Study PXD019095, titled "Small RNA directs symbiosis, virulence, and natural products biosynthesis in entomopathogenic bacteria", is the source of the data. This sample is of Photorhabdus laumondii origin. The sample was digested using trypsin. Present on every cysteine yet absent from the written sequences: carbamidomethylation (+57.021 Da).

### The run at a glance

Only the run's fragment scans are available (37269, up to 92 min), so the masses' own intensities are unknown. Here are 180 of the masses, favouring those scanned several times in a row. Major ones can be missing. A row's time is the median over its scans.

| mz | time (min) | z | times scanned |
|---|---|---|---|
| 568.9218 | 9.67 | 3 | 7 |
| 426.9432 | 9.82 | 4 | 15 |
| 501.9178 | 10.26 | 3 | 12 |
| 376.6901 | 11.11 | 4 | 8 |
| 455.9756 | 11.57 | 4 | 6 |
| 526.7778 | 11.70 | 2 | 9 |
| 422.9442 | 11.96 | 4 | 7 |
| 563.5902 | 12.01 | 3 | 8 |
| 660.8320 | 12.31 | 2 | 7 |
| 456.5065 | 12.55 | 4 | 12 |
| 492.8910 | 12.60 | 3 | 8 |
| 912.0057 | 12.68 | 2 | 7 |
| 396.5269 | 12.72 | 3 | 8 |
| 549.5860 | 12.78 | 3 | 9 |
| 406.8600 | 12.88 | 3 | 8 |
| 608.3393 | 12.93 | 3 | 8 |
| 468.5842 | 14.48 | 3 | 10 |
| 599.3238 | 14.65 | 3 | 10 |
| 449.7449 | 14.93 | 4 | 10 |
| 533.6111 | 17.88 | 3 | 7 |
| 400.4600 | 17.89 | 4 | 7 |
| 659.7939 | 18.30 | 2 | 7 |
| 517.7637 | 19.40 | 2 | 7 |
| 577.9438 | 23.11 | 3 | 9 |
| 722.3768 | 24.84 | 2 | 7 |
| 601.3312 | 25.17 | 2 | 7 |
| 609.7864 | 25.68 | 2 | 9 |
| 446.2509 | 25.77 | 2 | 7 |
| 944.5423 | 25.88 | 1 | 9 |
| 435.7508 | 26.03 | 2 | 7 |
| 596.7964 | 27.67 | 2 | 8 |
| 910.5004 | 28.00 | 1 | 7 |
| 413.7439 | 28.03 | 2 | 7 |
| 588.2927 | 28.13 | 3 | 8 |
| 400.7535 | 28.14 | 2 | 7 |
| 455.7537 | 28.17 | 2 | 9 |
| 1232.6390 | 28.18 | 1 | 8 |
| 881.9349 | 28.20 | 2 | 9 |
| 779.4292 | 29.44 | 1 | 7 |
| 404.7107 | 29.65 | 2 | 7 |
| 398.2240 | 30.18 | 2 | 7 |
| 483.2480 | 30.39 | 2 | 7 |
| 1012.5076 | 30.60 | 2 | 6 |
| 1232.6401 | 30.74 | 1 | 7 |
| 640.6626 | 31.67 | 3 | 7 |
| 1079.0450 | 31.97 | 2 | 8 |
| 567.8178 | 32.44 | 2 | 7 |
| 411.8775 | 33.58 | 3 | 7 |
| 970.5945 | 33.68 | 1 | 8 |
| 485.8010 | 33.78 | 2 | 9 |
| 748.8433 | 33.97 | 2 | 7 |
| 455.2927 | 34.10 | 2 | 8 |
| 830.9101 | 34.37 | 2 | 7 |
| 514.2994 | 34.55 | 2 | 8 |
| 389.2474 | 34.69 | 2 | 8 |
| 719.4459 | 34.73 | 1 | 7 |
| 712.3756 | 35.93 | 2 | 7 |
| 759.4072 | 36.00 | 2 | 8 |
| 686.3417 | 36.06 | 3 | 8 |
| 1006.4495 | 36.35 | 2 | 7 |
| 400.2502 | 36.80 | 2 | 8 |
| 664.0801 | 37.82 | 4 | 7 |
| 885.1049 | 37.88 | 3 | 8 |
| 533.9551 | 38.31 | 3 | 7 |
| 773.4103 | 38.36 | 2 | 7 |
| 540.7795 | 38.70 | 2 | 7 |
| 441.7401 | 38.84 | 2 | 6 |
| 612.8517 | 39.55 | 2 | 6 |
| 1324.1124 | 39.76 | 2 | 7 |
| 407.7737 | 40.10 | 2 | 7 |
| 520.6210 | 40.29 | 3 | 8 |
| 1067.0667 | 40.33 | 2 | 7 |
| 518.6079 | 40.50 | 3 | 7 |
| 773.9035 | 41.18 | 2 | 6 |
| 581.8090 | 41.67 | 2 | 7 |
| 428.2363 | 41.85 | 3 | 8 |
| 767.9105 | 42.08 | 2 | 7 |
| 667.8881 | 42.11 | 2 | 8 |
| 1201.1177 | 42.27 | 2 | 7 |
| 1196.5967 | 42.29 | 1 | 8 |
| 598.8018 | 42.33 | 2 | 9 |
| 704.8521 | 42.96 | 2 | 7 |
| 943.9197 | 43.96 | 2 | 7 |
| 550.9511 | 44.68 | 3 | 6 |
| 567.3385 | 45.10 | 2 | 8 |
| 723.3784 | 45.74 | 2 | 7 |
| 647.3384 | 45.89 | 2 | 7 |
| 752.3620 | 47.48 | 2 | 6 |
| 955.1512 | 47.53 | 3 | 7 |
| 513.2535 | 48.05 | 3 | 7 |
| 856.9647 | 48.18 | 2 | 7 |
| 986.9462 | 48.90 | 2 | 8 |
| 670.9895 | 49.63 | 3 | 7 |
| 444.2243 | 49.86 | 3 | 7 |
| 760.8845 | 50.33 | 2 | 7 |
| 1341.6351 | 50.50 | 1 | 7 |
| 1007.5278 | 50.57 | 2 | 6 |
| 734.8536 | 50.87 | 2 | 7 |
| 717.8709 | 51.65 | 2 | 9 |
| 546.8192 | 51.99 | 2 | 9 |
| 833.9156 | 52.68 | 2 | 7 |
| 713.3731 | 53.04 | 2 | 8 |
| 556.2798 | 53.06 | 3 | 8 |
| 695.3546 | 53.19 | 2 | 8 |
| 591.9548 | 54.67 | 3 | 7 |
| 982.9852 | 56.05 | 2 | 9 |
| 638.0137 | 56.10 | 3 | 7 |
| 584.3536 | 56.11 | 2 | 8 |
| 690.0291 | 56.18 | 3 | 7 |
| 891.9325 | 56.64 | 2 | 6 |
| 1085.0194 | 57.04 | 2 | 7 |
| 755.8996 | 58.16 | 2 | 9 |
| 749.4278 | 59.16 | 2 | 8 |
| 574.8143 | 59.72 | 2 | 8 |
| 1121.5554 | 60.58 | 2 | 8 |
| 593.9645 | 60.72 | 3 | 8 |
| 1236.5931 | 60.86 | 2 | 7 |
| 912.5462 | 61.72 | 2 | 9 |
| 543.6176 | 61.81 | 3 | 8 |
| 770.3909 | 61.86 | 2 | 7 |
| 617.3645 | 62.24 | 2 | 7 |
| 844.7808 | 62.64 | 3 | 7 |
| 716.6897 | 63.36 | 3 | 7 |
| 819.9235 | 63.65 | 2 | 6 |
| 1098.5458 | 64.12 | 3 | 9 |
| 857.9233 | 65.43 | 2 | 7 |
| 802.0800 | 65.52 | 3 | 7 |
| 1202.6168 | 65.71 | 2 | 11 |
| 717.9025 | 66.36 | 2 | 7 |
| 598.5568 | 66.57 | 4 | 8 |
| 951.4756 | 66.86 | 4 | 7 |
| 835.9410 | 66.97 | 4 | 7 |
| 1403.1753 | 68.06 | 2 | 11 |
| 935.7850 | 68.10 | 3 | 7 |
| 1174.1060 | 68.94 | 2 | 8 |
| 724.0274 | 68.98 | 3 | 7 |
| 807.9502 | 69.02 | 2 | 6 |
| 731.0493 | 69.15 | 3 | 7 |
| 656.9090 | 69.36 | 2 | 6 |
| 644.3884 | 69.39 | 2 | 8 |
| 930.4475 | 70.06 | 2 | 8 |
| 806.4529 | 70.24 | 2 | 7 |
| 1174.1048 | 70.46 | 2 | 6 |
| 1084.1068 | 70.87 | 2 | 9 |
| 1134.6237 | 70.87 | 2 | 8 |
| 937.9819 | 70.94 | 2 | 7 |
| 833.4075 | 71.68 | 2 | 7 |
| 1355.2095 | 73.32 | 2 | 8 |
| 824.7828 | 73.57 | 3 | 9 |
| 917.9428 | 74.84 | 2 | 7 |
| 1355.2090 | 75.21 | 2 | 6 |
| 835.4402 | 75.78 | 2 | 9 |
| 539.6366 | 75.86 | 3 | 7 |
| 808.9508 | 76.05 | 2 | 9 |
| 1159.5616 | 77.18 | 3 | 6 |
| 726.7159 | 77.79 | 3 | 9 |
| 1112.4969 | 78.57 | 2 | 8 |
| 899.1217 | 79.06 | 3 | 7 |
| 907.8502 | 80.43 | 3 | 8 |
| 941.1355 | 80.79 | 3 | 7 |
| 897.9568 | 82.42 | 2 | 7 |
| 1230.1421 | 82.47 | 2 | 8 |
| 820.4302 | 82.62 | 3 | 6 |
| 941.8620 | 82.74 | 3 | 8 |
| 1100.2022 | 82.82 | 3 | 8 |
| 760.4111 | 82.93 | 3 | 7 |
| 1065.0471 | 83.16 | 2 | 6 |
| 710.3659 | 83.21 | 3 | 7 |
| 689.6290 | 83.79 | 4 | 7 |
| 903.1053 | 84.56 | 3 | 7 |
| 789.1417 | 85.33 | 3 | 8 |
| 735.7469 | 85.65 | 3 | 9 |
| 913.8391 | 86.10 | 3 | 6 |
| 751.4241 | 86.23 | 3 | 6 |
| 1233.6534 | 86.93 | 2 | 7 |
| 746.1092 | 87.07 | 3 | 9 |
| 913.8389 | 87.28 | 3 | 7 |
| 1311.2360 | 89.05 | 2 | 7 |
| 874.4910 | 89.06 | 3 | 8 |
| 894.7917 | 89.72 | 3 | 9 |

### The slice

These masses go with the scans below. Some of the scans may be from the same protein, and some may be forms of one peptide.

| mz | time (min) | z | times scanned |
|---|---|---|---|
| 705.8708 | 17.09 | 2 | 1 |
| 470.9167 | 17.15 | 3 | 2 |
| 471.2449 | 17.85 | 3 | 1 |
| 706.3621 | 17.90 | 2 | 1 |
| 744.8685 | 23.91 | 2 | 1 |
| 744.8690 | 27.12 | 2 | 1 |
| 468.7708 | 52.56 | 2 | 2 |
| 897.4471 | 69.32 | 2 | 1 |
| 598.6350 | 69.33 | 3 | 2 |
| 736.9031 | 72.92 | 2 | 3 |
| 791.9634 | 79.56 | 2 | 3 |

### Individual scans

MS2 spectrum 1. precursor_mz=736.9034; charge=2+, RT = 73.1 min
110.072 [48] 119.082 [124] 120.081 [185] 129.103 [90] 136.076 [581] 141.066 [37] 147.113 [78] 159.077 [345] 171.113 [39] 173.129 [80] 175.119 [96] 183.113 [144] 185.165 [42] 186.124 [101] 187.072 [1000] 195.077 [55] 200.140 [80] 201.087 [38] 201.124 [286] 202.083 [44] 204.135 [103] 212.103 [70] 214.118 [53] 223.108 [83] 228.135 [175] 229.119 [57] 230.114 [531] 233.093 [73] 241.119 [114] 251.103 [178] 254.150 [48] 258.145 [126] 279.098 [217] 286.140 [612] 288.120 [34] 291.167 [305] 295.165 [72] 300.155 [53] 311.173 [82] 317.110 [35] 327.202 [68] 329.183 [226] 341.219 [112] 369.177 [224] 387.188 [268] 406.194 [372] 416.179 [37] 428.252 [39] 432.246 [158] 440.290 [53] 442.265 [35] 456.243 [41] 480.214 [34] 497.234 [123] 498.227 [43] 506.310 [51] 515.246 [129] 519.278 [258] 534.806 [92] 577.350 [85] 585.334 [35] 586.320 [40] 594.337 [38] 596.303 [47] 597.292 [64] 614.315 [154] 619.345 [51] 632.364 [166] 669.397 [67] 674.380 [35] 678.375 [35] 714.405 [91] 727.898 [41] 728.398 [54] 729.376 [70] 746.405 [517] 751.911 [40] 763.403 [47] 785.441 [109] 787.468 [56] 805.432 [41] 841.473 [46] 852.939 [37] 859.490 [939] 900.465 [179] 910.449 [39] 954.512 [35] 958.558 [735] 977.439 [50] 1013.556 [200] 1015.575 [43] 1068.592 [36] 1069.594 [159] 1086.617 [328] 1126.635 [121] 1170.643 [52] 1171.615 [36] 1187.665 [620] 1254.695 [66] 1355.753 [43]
Shortlist:
1. DAVTQVINLLDSGK	confident, 99%
From: 2,3,4,5-tetrahydropyridine-2,6-dicarboxylate N-succinyltransferase (dapD, Q7N8Q0)
Peaks accounted for:
- 147.113: y1
- 204.135: y2
- 291.167: y3
- 406.194: y4
- 519.278: y5
- 632.364: y6
- 746.405: y7
- 859.490: y8
- 958.558: y9
- 1086.617: y10
- 1187.665: y11
- 594.337: y11 2+
- 187.072: b2
- 286.140: b3
- 387.188: b4
- 515.246: b5
- 614.315: b6
- 129.103: y1-H2O
- 186.124: y2-H2O
- 729.376: y7-NH3
- 1069.594: y10-NH3
- 534.806: y10-H2O 2+
- 1170.643: y11-NH3
- 585.334: y11-H2O 2+
- 369.177: b4-H2O
- 497.234: b5-H2O
- 596.303: b6-H2O
- 597.292: b6-NH3
- 159.077: a2
- 258.145: a3
- 586.320: a6
- 727.898: precursor-H2O 2+
- 171.113: internal AV
- 173.129: internal VT-CO
- 183.113: internal VT-H2O
- 200.140: internal QV-CO
- 201.124: internal VT
- 212.103: internal TQ-H2O
- 228.135: internal QV
- 229.119: internal LD
- 230.114: internal TQ
- 311.173: internal VTQ-H2O
- 327.202: internal VIN
- 329.183: internal VTQ
- 341.219: internal QVI
- 428.252: internal VTQV
- 440.290: internal VINL
- 442.265: internal TQVI
- 456.243: internal NLLD
- 728.398: precursor-H2O 2+ iso1
Likely interfering peptide: YDINSDFTQLLDAHAAFLR, 3+, precursor 737.37. Ions: y1 175.119, b2 279.098, y4 506.310, y5 577.350, y6 714.405, y7 785.441, y8 900.465, y9 1013.556, y10 1126.635, y11 1254.695, y12 1355.753

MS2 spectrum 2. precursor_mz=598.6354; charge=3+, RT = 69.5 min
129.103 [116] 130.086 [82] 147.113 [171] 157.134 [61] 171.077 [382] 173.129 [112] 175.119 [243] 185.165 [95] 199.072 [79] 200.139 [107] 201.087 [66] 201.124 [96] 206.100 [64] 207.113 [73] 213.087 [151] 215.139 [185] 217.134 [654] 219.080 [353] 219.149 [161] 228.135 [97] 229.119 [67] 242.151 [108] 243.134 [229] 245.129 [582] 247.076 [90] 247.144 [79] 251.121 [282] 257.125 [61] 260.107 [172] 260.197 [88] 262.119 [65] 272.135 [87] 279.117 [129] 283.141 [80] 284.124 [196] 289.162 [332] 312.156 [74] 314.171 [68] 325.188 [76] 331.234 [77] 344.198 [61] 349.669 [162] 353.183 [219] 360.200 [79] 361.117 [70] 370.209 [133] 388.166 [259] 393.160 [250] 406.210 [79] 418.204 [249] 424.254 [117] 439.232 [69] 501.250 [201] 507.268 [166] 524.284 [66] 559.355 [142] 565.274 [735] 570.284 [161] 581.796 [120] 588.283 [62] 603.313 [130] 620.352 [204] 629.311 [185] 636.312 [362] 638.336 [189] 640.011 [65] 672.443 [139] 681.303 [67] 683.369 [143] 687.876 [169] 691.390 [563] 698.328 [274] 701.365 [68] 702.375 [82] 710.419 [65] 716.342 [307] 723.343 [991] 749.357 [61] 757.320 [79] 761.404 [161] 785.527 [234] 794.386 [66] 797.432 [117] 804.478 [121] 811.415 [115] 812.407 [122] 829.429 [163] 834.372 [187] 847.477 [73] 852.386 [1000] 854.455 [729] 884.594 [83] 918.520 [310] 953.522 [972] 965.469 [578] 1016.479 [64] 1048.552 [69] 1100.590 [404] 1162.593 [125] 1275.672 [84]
Shortlist:
1. MQQLQSIIESAFENR	confident, 99%
From: 2,3,4,5-tetrahydropyridine-2,6-dicarboxylate N-succinyltransferase (dapD, Q7N8Q0)
Peaks accounted for:
- 175.119: y1
- 289.162: y2
- 418.204: y3
- 565.274: y4
- 283.141: y4 2+
- 636.312: y5
- 723.343: y6
- 852.386: y7
- 965.469: y8
- 260.107: b2
- 388.166: b3
- 501.250: b4
- 629.311: b5
- 716.342: b6
- 829.429: b7
- 272.135: y2-NH3
- 834.372: y7-H2O
- 698.328: b6-H2O
- 811.415: b7-H2O
- 812.407: b7-NH3
- 370.209: internal QQL
Likely interfering peptide: DMGGLPDALFVIDAEHEHIAIK, 4+, precursor 598.56. Ions: y1 147.113, b2 247.076, y2 260.197, y3 331.234, b4 361.117, y6 710.419, b8 757.320, y7 847.477, y10 1162.593, y11 1275.672

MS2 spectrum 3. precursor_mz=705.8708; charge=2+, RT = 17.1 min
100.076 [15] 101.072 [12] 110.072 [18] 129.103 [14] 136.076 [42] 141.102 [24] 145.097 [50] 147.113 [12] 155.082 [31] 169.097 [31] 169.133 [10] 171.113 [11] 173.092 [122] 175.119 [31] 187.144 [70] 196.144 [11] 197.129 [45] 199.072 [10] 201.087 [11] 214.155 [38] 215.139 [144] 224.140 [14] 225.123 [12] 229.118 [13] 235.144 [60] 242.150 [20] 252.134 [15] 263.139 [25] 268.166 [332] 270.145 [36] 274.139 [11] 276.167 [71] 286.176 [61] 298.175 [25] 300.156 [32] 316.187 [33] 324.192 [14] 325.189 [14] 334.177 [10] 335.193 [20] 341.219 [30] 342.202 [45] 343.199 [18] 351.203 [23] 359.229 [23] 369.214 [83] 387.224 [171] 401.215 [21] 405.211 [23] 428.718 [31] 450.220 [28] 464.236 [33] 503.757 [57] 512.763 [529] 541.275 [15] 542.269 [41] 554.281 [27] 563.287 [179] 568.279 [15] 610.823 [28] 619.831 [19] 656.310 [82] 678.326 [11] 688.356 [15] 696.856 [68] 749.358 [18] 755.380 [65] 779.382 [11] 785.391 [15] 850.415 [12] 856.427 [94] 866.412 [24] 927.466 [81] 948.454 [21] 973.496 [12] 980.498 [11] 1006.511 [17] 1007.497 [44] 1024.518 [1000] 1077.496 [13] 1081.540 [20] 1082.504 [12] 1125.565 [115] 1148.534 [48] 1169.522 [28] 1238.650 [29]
Shortlist:
1. ATLTPATVNHETR	confident, 99%
From: 2,3,4,5-tetrahydropyridine-2,6-dicarboxylate N-succinyltransferase (dapD, Q7N8Q0)
Peaks accounted for:
- 175.119: y1
- 276.167: y2
- 405.211: y3
- 542.269: y4
- 656.310: y5
- 755.380: y6
- 856.427: y7
- 428.718: y7 2+
- 927.466: y8
- 464.236: y8 2+
- 1024.518: y9
- 512.763: y9 2+
- 1125.565: y10
- 563.287: y10 2+
- 1238.650: y11
- 619.831: y11 2+
- 173.092: b2
- 286.176: b3
- 387.224: b4
- 1007.497: y9-NH3
- 554.281: y10-H2O 2+
- 610.823: y11-H2O 2+
- 155.082: b2-H2O
- 268.166: b3-H2O
- 369.214: b4-H2O
- 145.097: a2
- 359.229: a4
- 141.102: internal PA-CO
- 169.097: internal PA
- 187.144: internal TL-CO
- 197.129: internal TL-H2O
- 215.139: internal TL
- 252.134: internal TPA-H2O
- 270.145: internal TPA
- 298.175: internal TLT-H2O
- 316.187: internal TLT
- 110.072: H immonium

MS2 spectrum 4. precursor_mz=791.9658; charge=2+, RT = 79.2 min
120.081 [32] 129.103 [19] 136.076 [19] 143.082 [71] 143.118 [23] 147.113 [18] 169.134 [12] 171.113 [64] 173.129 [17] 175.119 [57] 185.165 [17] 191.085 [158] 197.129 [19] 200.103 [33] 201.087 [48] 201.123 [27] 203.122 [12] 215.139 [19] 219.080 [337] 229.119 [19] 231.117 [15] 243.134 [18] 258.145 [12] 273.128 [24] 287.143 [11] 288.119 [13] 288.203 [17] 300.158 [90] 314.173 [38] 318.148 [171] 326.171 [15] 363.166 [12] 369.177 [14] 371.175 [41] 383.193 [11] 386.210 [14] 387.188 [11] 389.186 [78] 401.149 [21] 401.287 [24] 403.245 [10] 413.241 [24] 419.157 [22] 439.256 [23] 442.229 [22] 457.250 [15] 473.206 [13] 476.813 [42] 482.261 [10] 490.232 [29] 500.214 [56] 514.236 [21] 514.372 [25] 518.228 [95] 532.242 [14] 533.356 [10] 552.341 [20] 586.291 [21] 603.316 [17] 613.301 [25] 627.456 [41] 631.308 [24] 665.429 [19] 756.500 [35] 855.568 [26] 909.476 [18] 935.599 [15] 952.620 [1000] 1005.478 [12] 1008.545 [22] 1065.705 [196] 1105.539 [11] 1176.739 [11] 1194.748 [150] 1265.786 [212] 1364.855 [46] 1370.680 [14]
Shortlist:
1. SMVAELPVEIILLR	confident, 99%
From: Nuclease SbcCD subunit D (sbcD, A0A6L9JLP4)
Peaks accounted for:
- 175.119: y1
- 288.203: y2
- 401.287: y3
- 514.372: y4
- 627.456: y5
- 756.500: y6
- 855.568: y7
- 952.620: y8
- 476.813: y8 2+
- 1065.705: y9
- 533.356: y9 2+
- 1194.748: y10
- 1265.786: y11
- 1364.855: y12
- 219.080: b2
- 318.148: b3
- 389.186: b4
- 518.228: b5
- 631.308: b6
- 935.599: y8-NH3
- 1176.739: y10-H2O
- 371.175: b4-H2O
- 500.214: b5-H2O
- 613.301: b6-H2O
- 191.085: a2
- 490.232: a5
- 603.316: a6
- 143.118: internal VA-CO
- 169.134: internal PV-CO
- 171.113: internal VA
- 197.129: internal PV
- 201.087: internal AE
- 201.123: internal VE-CO
- 203.122: internal MV-CO
- 215.139: internal EL-CO
- 229.119: internal VE
- 231.117: internal MV
- 243.134: internal EL
- 300.158: internal VAE
- 314.173: internal AEL
- 326.171: internal PVE
- 413.241: internal VAEL
- 439.256: internal ELPV
- 552.341: internal PVEII
- 665.429: internal PVEIIL

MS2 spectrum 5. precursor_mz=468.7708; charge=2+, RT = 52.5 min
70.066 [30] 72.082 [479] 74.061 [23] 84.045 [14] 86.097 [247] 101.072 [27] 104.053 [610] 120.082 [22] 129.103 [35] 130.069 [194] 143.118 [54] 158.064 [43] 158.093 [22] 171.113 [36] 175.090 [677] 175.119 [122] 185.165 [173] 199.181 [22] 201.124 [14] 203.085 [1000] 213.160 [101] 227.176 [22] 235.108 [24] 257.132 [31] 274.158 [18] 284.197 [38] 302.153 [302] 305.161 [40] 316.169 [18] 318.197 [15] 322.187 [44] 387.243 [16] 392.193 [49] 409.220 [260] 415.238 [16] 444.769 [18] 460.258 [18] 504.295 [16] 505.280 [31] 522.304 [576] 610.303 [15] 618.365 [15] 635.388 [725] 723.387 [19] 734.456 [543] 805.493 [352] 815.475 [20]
Shortlist:
1. MAVLLSFR	confident, 99%
From: 2,3,4,5-tetrahydropyridine-2,6-dicarboxylate N-succinyltransferase (dapD, Q7N8Q0)
Peaks accounted for:
- 175.119: y1
- 322.187: y2
- 409.220: y3
- 522.304: y4
- 635.388: y5
- 318.197: y5 2+
- 734.456: y6
- 805.493: y7
- 203.085: b2
- 302.153: b3
- 415.238: b4
- 158.093: y1-NH3
- 305.161: y2-NH3
- 392.193: y3-NH3
- 504.295: y4-H2O
- 505.280: y4-NH3
- 618.365: y5-NH3
- 175.090: a2
- 274.158: a3
- 387.243: a4
- 460.258: precursor-NH3 2+
- 143.118: internal AV-CO
- 171.113: internal AV
- 185.165: internal VL-CO
- 199.181: internal LL-CO
- 201.124: internal LS
- 213.160: internal VL
- 227.176: internal LL
- 235.108: internal SF
- 284.197: internal AVL
- 72.082: V immonium
- 86.097: L/I immonium
- 104.053: M immonium
- 120.082: F immonium

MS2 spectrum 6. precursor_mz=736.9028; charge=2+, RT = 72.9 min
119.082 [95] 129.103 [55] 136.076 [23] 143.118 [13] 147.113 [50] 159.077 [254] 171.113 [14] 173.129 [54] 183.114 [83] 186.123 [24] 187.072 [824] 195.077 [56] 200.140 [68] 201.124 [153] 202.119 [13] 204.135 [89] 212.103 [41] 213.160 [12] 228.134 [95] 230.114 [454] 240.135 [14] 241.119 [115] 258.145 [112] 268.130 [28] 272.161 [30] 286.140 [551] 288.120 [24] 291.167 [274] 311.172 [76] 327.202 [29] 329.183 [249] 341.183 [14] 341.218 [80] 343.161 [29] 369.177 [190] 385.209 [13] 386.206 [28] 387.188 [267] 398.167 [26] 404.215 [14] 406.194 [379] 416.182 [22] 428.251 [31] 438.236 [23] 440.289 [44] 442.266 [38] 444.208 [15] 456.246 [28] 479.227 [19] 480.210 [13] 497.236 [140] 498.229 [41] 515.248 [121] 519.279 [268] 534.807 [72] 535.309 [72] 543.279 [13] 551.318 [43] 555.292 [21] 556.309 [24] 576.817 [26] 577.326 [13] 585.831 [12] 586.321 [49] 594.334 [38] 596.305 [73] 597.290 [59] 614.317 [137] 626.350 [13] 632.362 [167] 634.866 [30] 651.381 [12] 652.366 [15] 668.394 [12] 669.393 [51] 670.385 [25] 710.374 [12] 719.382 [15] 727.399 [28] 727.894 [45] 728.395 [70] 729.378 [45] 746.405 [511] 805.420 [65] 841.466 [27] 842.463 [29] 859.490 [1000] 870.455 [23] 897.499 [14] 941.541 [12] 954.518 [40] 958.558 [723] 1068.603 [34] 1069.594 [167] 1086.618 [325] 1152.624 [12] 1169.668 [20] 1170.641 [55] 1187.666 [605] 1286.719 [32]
Same precursor as scan 1 and at about the same time. The peaks in common include scan 1's y5, y6, y7, y8, y9, y10, y11 and y11 2+.
Shortlist:
1. DAVTQVINLLDSGK	confident, 99%
From: 2,3,4,5-tetrahydropyridine-2,6-dicarboxylate N-succinyltransferase (dapD, Q7N8Q0)
Peaks accounted for:
- 147.113: y1
- 204.135: y2
- 291.167: y3
- 406.194: y4
- 519.279: y5
- 632.362: y6
- 746.405: y7
- 859.490: y8
- 958.558: y9
- 1086.618: y10
- 1187.666: y11
- 594.334: y11 2+
- 187.072: b2
- 286.140: b3
- 387.188: b4
- 515.248: b5
- 614.317: b6
- 727.399: b7
- 954.518: b9
- 129.103: y1-H2O
- 186.123: y2-H2O
- 729.378: y7-NH3
- 842.463: y8-NH3
- 1068.603: y10-H2O
- 1069.594: y10-NH3
- 534.807: y10-H2O 2+
- 1170.641: y11-NH3
- 634.866: y12-H2O 2+
- 670.385: y13-H2O 2+
- 268.130: b3-H2O
- 369.177: b4-H2O
- 497.236: b5-H2O
- 596.305: b6-H2O
- 597.290: b6-NH3
- 710.374: b7-NH3
- 159.077: a2
- 258.145: a3
- 586.321: a6
- 727.894: precursor-H2O 2+
- 728.395: precursor-NH3 2+
- 143.118: internal AV-CO
- 171.113: internal AV
- 173.129: internal VT-CO
- 183.114: internal VT-H2O
- 200.140: internal QV-CO
- 201.124: internal VT
- 202.119: internal TQ-CO
- 212.103: internal TQ-H2O
- 213.160: internal VI
- 228.134: internal QV
- 230.114: internal TQ
- 272.161: internal AVT
- 311.172: internal VTQ-H2O
- 327.202: internal VIN
- 329.183: internal VTQ
- 341.218: internal QVI
- 428.251: internal VTQV
- 440.289: internal VINL
- 442.266: internal TQVI
- 456.246: internal NLLD
- 535.309: y10-H2O 2+ iso1

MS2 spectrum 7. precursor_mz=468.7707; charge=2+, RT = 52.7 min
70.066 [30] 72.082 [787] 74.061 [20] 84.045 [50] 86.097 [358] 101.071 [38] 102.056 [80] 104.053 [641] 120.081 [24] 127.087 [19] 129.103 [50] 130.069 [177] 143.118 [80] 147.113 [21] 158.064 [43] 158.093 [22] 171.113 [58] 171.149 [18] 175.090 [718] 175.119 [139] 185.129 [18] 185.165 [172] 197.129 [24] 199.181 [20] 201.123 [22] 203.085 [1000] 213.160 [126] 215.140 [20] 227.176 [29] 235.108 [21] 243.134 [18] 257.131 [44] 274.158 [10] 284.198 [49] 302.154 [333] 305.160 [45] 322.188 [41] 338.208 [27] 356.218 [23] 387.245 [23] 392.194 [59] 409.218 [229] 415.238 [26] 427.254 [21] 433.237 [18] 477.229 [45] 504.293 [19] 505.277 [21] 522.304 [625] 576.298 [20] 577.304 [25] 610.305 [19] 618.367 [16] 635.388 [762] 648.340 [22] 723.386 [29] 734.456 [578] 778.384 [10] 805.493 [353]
The same precursor as scan 5 and at about the same time. Recurring here: scan 5's b4, y1, y2, y3, y4, y5, y6 and y7.
Shortlist:
1. MAVLLSFR	confident, 99%
From: 2,3,4,5-tetrahydropyridine-2,6-dicarboxylate N-succinyltransferase (dapD, Q7N8Q0)
Peaks accounted for:
- 175.119: y1
- 322.188: y2
- 409.218: y3
- 522.304: y4
- 635.388: y5
- 734.456: y6
- 805.493: y7
- 203.085: b2
- 302.154: b3
- 415.238: b4
- 158.093: y1-NH3
- 305.160: y2-NH3
- 392.194: y3-NH3
- 504.293: y4-H2O
- 505.277: y4-NH3
- 618.367: y5-NH3
- 175.090: a2
- 274.158: a3
- 387.245: a4
- 143.118: internal AV-CO
- 171.113: internal AV
- 185.165: internal VL-CO
- 199.181: internal LL-CO
- 201.123: internal LS
- 213.160: internal VL
- 227.176: internal LL
- 235.108: internal SF
- 284.198: internal AVL
- 72.082: V immonium
- 86.097: L/I immonium
- 104.053: M immonium
- 120.081: F immonium
Likely interfering peptide: EILAVVEAVSNEK, 3+, precursor 467.59. Ions: y1 147.113, b2 243.134, b3 356.218, b4 427.254, y4 477.229, y5 576.298

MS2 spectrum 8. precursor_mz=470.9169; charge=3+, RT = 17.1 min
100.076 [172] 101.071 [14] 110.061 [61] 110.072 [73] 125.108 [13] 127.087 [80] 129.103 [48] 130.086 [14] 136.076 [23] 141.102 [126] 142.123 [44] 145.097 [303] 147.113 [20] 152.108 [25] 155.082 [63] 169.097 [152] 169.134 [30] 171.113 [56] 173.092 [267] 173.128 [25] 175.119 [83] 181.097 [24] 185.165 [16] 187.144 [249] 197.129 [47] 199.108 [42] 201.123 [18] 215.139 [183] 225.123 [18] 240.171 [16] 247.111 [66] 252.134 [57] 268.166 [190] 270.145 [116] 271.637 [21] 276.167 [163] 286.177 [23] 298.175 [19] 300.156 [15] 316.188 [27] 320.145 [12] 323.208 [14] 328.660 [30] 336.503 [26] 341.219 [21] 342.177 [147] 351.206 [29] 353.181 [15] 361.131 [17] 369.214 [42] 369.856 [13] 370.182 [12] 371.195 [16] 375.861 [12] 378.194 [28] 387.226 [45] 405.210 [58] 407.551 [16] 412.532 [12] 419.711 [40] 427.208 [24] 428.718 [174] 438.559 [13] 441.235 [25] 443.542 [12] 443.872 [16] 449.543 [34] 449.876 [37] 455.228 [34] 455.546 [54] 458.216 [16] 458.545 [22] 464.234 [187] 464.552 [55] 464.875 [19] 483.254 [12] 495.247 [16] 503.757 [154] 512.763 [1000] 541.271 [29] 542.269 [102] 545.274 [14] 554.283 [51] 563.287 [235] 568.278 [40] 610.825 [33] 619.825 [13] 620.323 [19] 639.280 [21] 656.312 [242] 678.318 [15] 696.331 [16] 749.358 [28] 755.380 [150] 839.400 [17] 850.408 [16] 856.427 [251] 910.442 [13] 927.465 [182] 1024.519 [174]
Same neutral mass as scan 3, in a different charge state and at about the same time. The peaks in common include scan 3's y7, y7 2+, y8, y8 2+, y9, y9 2+, y10 2+ and y11 2+.
Shortlist:
1. ATLTPATVNHETR	confident, 99%
From: 2,3,4,5-tetrahydropyridine-2,6-dicarboxylate N-succinyltransferase (dapD, Q7N8Q0)
Peaks accounted for:
- 175.119: y1
- 276.167: y2
- 405.210: y3
- 542.269: y4
- 271.637: y4 2+
- 656.312: y5
- 328.660: y5 2+
- 755.380: y6
- 378.194: y6 2+
- 856.427: y7
- 428.718: y7 2+
- 927.465: y8
- 464.234: y8 2+
- 1024.519: y9
- 512.763: y9 2+
- 563.287: y10 2+
- 375.861: y10 3+
- 619.825: y11 2+
- 173.092: b2
- 286.177: b3
- 387.226: b4
- 639.280: y5-NH3
- 320.145: y5-NH3 2+
- 839.400: y7-NH3
- 419.711: y7-H2O 2+
- 910.442: y8-NH3
- 455.228: y8-H2O 2+
- 554.283: y10-H2O 2+
- 610.825: y11-H2O 2+
- 155.082: b2-H2O
- 268.166: b3-H2O
- 369.214: b4-H2O
- 145.097: a2
- 141.102: internal PA-CO
- 169.097: internal PA
- 171.113: internal TP-CO
- 173.128: internal TV-CO
- 181.097: internal TP-H2O
- 187.144: internal TL-CO
- 197.129: internal TL-H2O
- 199.108: internal TP
- 201.123: internal TV
- 215.139: internal TL
- 252.134: internal TPA-H2O
- 270.145: internal TPA
- 298.175: internal TLT-H2O
- 316.188: internal TLT
- 371.195: internal TPAT
- 483.254: internal PATVN
- 620.323: internal PATVNH
- 110.072: H immonium

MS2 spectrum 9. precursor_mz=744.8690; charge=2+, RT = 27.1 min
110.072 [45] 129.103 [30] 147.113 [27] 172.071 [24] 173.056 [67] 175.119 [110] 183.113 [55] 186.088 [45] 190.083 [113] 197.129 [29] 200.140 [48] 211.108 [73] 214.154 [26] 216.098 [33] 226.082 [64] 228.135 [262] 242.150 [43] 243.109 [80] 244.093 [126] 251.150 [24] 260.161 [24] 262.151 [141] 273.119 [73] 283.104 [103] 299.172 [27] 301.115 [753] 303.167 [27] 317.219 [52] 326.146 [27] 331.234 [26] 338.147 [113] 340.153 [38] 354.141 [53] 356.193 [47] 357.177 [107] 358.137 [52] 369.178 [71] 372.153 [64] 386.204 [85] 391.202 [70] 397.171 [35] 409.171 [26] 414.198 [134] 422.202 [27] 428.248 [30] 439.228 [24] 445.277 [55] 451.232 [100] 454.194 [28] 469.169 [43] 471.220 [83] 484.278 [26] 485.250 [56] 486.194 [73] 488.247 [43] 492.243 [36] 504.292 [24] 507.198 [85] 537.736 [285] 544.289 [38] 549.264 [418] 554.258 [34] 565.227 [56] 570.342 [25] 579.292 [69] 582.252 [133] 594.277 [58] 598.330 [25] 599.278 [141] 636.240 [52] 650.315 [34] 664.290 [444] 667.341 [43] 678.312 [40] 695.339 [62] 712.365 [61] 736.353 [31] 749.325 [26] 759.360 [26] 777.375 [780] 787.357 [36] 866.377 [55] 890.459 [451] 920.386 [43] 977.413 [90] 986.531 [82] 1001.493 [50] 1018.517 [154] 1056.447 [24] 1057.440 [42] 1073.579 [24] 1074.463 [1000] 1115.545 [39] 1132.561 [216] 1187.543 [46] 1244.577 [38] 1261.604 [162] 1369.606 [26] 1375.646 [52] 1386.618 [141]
Shortlist:
1. INENQIIDGTESR	confident, 99%
From: 2,3,4,5-tetrahydropyridine-2,6-dicarboxylate N-succinyltransferase (dapD, Q7N8Q0)
Peaks accounted for:
- 175.119: y1
- 262.151: y2
- 492.243: y4
- 549.264: y5
- 664.290: y6
- 777.375: y7
- 890.459: y8
- 1018.517: y9
- 1132.561: y10
- 1261.604: y11
- 1375.646: y12
- 228.135: b2
- 357.177: b3
- 471.220: b4
- 599.278: b5
- 712.365: b6
- 759.360: y7-H2O
- 1001.493: y9-NH3
- 1244.577: y11-NH3
- 211.108: b2-NH3
- 340.153: b3-NH3
- 454.194: b4-NH3
- 582.252: b5-NH3
- 695.339: b6-NH3
- 200.140: a2
- 736.353: precursor-NH3 2+
- 173.056: internal DG
- 214.154: internal QI-CO
- 216.098: internal NE-CO
- 226.082: internal NE-H2O
- 242.150: internal QI
- 243.109: internal NQ
- 244.093: internal NE
- 354.141: internal ENQ-H2O
- 356.193: internal NQI
- 358.137: internal NEN
- 372.153: internal ENQ
- 486.194: internal NENQ

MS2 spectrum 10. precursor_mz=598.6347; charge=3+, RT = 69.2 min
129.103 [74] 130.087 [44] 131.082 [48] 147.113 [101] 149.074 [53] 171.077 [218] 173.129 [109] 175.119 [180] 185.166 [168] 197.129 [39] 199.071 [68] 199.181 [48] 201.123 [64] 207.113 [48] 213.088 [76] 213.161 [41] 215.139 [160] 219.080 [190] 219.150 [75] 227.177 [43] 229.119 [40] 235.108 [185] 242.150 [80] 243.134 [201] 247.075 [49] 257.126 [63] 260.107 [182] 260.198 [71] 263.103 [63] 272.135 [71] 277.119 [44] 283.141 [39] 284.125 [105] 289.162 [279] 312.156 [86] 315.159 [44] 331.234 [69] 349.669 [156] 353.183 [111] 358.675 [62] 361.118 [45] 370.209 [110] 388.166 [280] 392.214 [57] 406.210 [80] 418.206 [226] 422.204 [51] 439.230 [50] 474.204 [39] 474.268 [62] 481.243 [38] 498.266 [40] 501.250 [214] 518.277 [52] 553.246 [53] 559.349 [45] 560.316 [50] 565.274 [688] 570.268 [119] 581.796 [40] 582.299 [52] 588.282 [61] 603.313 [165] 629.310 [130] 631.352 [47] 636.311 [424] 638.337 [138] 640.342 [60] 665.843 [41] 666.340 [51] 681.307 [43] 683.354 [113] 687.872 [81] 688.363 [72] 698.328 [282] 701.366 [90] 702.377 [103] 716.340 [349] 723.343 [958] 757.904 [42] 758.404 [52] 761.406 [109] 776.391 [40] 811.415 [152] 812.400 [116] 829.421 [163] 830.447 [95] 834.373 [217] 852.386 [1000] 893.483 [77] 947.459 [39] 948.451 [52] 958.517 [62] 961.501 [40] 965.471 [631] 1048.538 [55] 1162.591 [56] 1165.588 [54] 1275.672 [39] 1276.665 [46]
The same precursor as scan 2 and at about the same time. The peaks in common include scan 2's y2, y3, y4, y4 2+, y5, y6, y7 and y8.
Shortlist:
1. MQQLQSIIESAFENR	confident, 99%
From: 2,3,4,5-tetrahydropyridine-2,6-dicarboxylate N-succinyltransferase (dapD, Q7N8Q0)
Peaks accounted for:
- 175.119: y1
- 289.162: y2
- 418.206: y3
- 565.274: y4
- 283.141: y4 2+
- 636.311: y5
- 723.343: y6
- 852.386: y7
- 965.471: y8
- 1165.588: y10
- 260.107: b2
- 388.166: b3
- 501.250: b4
- 629.310: b5
- 716.340: b6
- 829.421: b7
- 272.135: y2-NH3
- 834.373: y7-H2O
- 947.459: y8-H2O
- 948.451: y8-NH3
- 698.328: b6-H2O
- 811.415: b7-H2O
- 812.400: b7-NH3
- 173.129: internal SI-CO
- 199.181: internal II-CO
- 201.123: internal SI
- 215.139: internal IE-CO
- 227.177: internal II
- 242.150: internal QL
- 243.134: internal IE
- 257.126: internal QQ
- 277.119: internal FE
- 370.209: internal QQL
- 498.266: internal QQLQ
Likely interfering peptide: DMGGLPDALFVIDAEHEHIAIK, 4+, precursor 598.56. Ions: y1 147.113, b2 247.075, y2 260.198, y3 331.234, b4 361.118, b5 474.204, y10 1162.591, y11 1275.672

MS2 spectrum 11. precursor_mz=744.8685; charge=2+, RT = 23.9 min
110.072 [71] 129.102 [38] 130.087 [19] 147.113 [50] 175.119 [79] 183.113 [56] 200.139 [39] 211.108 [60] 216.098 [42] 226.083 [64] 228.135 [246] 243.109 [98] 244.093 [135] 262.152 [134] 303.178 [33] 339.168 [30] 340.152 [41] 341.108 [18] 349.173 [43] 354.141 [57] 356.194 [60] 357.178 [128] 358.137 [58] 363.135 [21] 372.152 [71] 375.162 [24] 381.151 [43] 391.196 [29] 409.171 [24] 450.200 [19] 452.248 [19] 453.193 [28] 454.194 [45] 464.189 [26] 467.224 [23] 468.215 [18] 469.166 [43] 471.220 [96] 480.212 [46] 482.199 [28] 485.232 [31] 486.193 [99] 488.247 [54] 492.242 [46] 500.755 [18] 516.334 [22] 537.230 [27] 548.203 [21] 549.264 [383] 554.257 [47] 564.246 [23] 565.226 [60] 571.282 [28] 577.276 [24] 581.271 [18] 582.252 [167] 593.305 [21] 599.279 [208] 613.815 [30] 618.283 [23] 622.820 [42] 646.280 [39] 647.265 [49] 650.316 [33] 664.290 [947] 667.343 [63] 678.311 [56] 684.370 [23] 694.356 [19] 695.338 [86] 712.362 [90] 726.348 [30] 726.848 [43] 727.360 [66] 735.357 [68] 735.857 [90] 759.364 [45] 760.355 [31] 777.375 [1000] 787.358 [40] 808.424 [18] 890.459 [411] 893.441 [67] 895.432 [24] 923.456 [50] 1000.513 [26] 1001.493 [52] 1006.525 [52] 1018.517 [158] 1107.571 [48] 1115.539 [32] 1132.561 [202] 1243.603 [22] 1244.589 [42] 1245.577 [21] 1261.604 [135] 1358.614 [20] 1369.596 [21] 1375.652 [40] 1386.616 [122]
Same precursor as scan 9, but 3 min earlier. The peaks in common include that scan's y5, y6, y7, y8, y9, y10, y11 and y12.
Shortlist:
1. INENQIIDGTESR	confident, 99%
From: 2,3,4,5-tetrahydropyridine-2,6-dicarboxylate N-succinyltransferase (dapD, Q7N8Q0)
Peaks accounted for:
- 175.119: y1
- 262.152: y2
- 391.196: y3
- 492.242: y4
- 549.264: y5
- 664.290: y6
- 777.375: y7
- 890.459: y8
- 1018.517: y9
- 1132.561: y10
- 1261.604: y11
- 1375.652: y12
- 228.135: b2
- 357.178: b3
- 471.220: b4
- 599.279: b5
- 712.362: b6
- 646.280: y6-H2O
- 647.265: y6-NH3
- 759.364: y7-H2O
- 760.355: y7-NH3
- 1000.513: y9-H2O
- 1001.493: y9-NH3
- 500.755: y9-H2O 2+
- 1115.539: y10-NH3
- 1243.603: y11-H2O
- 1358.614: y12-NH3
- 211.108: b2-NH3
- 339.168: b3-H2O
- 340.152: b3-NH3
- 454.194: b4-NH3
- 581.271: b5-H2O
- 582.252: b5-NH3
- 694.356: b6-H2O
- 695.338: b6-NH3
- 808.424: b7-NH3
- 923.456: b8-NH3
- 200.139: a2
- 571.282: a5
- 684.370: a6
- 735.857: precursor-H2O 2+
- 216.098: internal NE-CO
- 226.083: internal NE-H2O
- 243.109: internal NQ
- 244.093: internal NE
- 354.141: internal ENQ-H2O
- 356.194: internal NQI
- 358.137: internal NEN
- 372.152: internal ENQ
- 485.232: internal ENQI
- 486.193: internal NENQ

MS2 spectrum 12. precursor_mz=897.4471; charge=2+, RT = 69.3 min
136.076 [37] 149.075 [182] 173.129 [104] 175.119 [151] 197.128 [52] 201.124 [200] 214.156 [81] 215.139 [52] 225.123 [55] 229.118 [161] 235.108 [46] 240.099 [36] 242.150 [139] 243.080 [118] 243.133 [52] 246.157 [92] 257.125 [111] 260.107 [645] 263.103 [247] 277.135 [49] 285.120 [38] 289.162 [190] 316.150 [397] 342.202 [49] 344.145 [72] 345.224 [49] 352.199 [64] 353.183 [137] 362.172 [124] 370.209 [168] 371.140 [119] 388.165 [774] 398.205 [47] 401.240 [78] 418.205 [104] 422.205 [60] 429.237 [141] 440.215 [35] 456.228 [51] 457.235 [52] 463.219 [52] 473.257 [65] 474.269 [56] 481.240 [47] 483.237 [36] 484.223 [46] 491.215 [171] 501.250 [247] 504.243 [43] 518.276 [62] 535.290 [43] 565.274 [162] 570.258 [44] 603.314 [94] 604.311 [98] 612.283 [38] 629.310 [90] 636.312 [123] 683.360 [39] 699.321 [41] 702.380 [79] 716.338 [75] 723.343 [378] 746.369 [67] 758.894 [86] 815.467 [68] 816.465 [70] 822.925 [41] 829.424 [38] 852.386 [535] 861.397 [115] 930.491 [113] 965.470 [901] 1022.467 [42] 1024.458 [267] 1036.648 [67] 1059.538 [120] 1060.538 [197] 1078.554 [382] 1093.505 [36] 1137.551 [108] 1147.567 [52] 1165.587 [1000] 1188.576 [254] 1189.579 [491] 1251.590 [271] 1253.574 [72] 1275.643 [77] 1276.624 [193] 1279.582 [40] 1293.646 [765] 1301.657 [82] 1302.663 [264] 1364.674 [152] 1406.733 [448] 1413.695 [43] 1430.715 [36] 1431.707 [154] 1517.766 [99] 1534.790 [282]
Same neutral mass as scan 10, in a different charge state and at about the same time. Shared peaks include that scan's y2, y3, y4, y5, y6, y7, y8 and y10.
Shortlist:
1. MQQLQSIIESAFENR	confident, 99%
From: 2,3,4,5-tetrahydropyridine-2,6-dicarboxylate N-succinyltransferase (dapD, Q7N8Q0)
Peaks accounted for:
- 175.119: y1
- 289.162: y2
- 418.205: y3
- 565.274: y4
- 636.312: y5
- 723.343: y6
- 852.386: y7
- 965.470: y8
- 483.237: y8 2+
- 1078.554: y9
- 1165.587: y10
- 1293.646: y11
- 1406.733: y12
- 1534.790: y13
- 260.107: b2
- 388.165: b3
- 501.250: b4
- 629.310: b5
- 716.338: b6
- 829.424: b7
- 1060.538: y9-H2O
- 1147.567: y10-H2O
- 1275.643: y11-H2O
- 1276.624: y11-NH3
- 1517.766: y13-NH3
- 758.894: y13-H2O 2+
- 822.925: y14-H2O 2+
- 243.080: b2-NH3
- 371.140: b3-NH3
- 484.223: b4-NH3
- 612.283: b5-NH3
- 699.321: b6-NH3
- 473.257: a4
- 173.129: internal SI-CO
- 201.124: internal SI
- 214.156: internal QL-CO
- 215.139: internal IE-CO
- 225.123: internal IE-H2O
- 242.150: internal QL
- 243.133: internal IE
- 257.125: internal QQ
- 370.209: internal QQL
- 457.235: internal QLQS
Likely interfering peptide: FDVEIEEDLVEEVAR, 2+, precursor 896.44. Ions: y2 246.157, b2 263.103, y3 345.224, b3 362.172, y4 474.269, b4 491.215, y5 603.314, y6 702.380, y7 815.467, y8 930.491, y9 1059.538, y10 1188.576, b10 1189.579, y11 1301.657, y12 1430.715

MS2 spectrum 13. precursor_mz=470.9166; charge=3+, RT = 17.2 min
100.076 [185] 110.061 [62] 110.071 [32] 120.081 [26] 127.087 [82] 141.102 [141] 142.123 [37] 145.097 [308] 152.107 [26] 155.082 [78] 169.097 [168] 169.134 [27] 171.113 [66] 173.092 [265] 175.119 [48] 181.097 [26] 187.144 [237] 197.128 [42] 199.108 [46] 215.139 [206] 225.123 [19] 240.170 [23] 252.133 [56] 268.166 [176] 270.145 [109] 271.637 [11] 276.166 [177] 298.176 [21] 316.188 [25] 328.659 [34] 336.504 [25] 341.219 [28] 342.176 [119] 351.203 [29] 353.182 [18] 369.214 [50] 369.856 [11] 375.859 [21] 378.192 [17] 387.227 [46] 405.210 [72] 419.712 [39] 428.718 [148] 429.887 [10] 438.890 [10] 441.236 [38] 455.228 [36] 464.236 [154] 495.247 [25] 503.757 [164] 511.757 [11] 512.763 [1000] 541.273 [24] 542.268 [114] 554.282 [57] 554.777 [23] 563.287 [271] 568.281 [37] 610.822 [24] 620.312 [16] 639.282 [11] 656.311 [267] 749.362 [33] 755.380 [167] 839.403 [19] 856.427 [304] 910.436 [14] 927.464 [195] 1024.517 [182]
Same precursor as scan 8 and at about the same time. The peaks in common include scan 8's y7, y7 2+, y8, y8 2+, y9, y9 2+, y10 2+ and y10 3+.
Shortlist:
1. ATLTPATVNHETR	confident, 99%
From: 2,3,4,5-tetrahydropyridine-2,6-dicarboxylate N-succinyltransferase (dapD, Q7N8Q0)
Peaks accounted for:
- 175.119: y1
- 276.166: y2
- 405.210: y3
- 542.268: y4
- 271.637: y4 2+
- 656.311: y5
- 328.659: y5 2+
- 755.380: y6
- 378.192: y6 2+
- 856.427: y7
- 428.718: y7 2+
- 927.464: y8
- 464.236: y8 2+
- 1024.517: y9
- 512.763: y9 2+
- 563.287: y10 2+
- 375.859: y10 3+
- 173.092: b2
- 387.227: b4
- 639.282: y5-NH3
- 839.403: y7-NH3
- 419.712: y7-H2O 2+
- 910.436: y8-NH3
- 455.228: y8-H2O 2+
- 554.282: y10-H2O 2+
- 554.777: y10-NH3 2+
- 610.822: y11-H2O 2+
- 155.082: b2-H2O
- 268.166: b3-H2O
- 369.214: b4-H2O
- 145.097: a2
- 141.102: internal PA-CO
- 169.097: internal PA
- 171.113: internal TP-CO
- 181.097: internal TP-H2O
- 187.144: internal TL-CO
- 197.128: internal TL-H2O
- 199.108: internal TP
- 215.139: internal TL
- 252.133: internal TPA-H2O
- 270.145: internal TPA
- 298.176: internal TLT-H2O
- 316.188: internal TLT
- 620.312: internal PATVNH
- 110.071: H immonium

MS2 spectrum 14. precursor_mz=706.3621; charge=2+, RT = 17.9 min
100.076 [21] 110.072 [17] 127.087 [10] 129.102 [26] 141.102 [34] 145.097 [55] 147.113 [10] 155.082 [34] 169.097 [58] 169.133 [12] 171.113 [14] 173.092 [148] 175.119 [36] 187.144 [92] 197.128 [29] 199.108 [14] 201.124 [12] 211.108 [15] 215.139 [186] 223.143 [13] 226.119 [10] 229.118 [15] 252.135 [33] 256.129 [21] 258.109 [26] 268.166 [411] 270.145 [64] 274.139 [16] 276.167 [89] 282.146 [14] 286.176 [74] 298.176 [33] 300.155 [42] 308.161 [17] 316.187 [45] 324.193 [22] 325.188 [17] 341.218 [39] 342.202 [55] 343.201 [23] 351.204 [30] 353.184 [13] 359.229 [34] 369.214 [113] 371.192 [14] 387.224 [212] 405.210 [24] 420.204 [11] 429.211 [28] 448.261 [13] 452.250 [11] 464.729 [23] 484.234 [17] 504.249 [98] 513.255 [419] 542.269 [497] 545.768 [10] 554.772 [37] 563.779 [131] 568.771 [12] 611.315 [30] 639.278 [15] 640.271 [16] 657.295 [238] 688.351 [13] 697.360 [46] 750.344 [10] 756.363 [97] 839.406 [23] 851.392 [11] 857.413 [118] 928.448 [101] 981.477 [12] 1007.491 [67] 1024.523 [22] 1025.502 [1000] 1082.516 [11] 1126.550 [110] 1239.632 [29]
Relative to scan 8, the neutral mass is about 0.98 Da heavier. Recurring here: scan 8's b2, b3, b4, y1, y2, y3 and y4. Shifted by that mass, divided by the ion's charge: scan 8's y5 to 657.295, y6 to 756.363, y7 to 857.413, y7 2+ to 429.211, y8 to 928.448.
Shortlist:
1. ATLTPATVN[+0.9840]HETR	confident, 99%
From: 2,3,4,5-tetrahydropyridine-2,6-dicarboxylate N-succinyltransferase (dapD, Q7N8Q0)
Peaks accounted for:
- 175.119: y1
- 276.167: y2
- 405.210: y3
- 542.269: y4
- 657.295: y5
- 756.363: y6
- 857.413: y7
- 429.211: y7 2+
- 928.448: y8
- 464.729: y8 2+
- 1025.502: y9
- 513.255: y9 2+
- 1126.550: y10
- 563.779: y10 2+
- 1239.632: y11
- 173.092: b2
- 286.176: b3
- 387.224: b4
- 640.271: y5-NH3
- 839.406: y7-H2O
- 420.204: y7-H2O 2+
- 554.772: y10-H2O 2+
- 611.315: y11-H2O 2+
- 155.082: b2-H2O
- 268.166: b3-H2O
- 369.214: b4-H2O
- 145.097: a2
- 359.229: a4
- 697.360: precursor-H2O 2+
- 141.102: internal PA-CO
- 169.097: internal PA
- 171.113: internal TP-CO
- 187.144: internal TL-CO
- 197.128: internal TL-H2O
- 199.108: internal TP
- 201.124: internal TV
- 215.139: internal TL
- 252.135: internal TPA-H2O
- 270.145: internal TPA
- 298.176: internal TLT-H2O
- 316.187: internal TLT
- 371.192: internal TPAT
- 484.234: internal PATVN[+0.9840]
- 110.072: H immonium

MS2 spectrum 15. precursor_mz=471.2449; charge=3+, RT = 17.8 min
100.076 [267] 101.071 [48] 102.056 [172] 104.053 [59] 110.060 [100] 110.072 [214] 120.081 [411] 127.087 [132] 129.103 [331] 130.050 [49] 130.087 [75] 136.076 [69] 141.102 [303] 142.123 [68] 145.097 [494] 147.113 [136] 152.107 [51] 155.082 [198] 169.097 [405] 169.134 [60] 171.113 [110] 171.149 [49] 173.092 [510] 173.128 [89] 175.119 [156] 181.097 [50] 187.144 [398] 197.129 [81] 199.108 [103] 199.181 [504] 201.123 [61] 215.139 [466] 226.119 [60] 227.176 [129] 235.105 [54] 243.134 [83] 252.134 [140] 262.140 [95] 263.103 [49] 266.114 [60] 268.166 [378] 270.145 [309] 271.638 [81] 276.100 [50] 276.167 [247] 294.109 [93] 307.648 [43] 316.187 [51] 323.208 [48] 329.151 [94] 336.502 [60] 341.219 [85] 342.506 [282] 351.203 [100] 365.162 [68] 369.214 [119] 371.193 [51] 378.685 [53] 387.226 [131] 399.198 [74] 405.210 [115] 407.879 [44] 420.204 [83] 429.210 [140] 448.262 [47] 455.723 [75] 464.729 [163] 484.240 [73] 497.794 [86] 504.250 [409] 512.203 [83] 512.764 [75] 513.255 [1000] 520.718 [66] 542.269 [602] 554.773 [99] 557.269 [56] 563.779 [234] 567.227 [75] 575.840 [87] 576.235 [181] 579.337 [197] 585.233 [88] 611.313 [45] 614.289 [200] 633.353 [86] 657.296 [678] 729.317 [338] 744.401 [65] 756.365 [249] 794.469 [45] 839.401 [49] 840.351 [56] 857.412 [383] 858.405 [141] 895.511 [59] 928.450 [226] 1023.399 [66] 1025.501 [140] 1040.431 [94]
The same neutral mass as scan 14, in a different charge state and at about the same time. Recurring here: scan 14's y6, y7, y7 2+, y8, y8 2+, y9, y9 2+ and y10 2+.
Shortlist:
1. ATLTPATVN[+0.9840]HETR	confident, 99%
From: 2,3,4,5-tetrahydropyridine-2,6-dicarboxylate N-succinyltransferase (dapD, Q7N8Q0)
Peaks accounted for:
- 175.119: y1
- 276.167: y2
- 405.210: y3
- 542.269: y4
- 271.638: y4 2+
- 657.296: y5
- 329.151: y5 2+
- 756.365: y6
- 378.685: y6 2+
- 857.412: y7
- 429.210: y7 2+
- 928.450: y8
- 464.729: y8 2+
- 1025.501: y9
- 513.255: y9 2+
- 563.779: y10 2+
- 173.092: b2
- 387.226: b4
- 839.401: y7-H2O
- 420.204: y7-H2O 2+
- 455.723: y8-H2O 2+
- 554.773: y10-H2O 2+
- 611.313: y11-H2O 2+
- 155.082: b2-H2O
- 268.166: b3-H2O
- 369.214: b4-H2O
- 145.097: a2
- 141.102: internal PA-CO
- 169.097: internal PA
- 171.113: internal TP-CO
- 173.128: internal TV-CO
- 181.097: internal TP-H2O
- 187.144: internal TL-CO
- 197.129: internal TL-H2O
- 199.108: internal TP
- 201.123: internal TV
- 215.139: internal TL
- 252.134: internal TPA-H2O
- 270.145: internal TPA
- 316.187: internal TLT
- 371.193: internal TPAT
- 484.240: internal PATVN[+0.9840]
- 102.056: E immonium
- 110.072: H immonium
- 858.405: y7 iso1

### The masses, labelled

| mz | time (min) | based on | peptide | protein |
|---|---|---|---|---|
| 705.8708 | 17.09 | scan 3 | ATLTPATVNHETR | dapD |
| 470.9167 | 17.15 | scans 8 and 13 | ATLTPATVNHETR | dapD |
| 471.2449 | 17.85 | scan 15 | ATLTPATVN[+0.9840]HETR | dapD |
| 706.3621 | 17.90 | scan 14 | ATLTPATVN[+0.9840]HETR | dapD |
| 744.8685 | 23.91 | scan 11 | INENQIIDGTESR | dapD |
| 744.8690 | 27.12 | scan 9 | INENQIIDGTESR | dapD |
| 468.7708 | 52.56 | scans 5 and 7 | MAVLLSFR | dapD |
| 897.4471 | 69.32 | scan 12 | MQQLQSIIESAFENR | dapD |
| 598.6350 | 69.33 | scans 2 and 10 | MQQLQSIIESAFENR | dapD |
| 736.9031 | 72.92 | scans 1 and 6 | DAVTQVINLLDSGK | dapD |
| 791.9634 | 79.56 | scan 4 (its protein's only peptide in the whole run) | SMVAELPVEIILLR | sbcD (rests on one peptide) |

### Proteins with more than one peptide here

- Scans 1, 2, 3, 5, 6, 7, 8, 9, 10, 11, 12, 13, 14 and 15: 5 peptides of 2,3,4,5-tetrahydropyridine-2,6-dicarboxylate N-succinyltransferase (dapD, Q7N8Q0). These scans cover residues 1-42 and 61-81 of its 274 residues.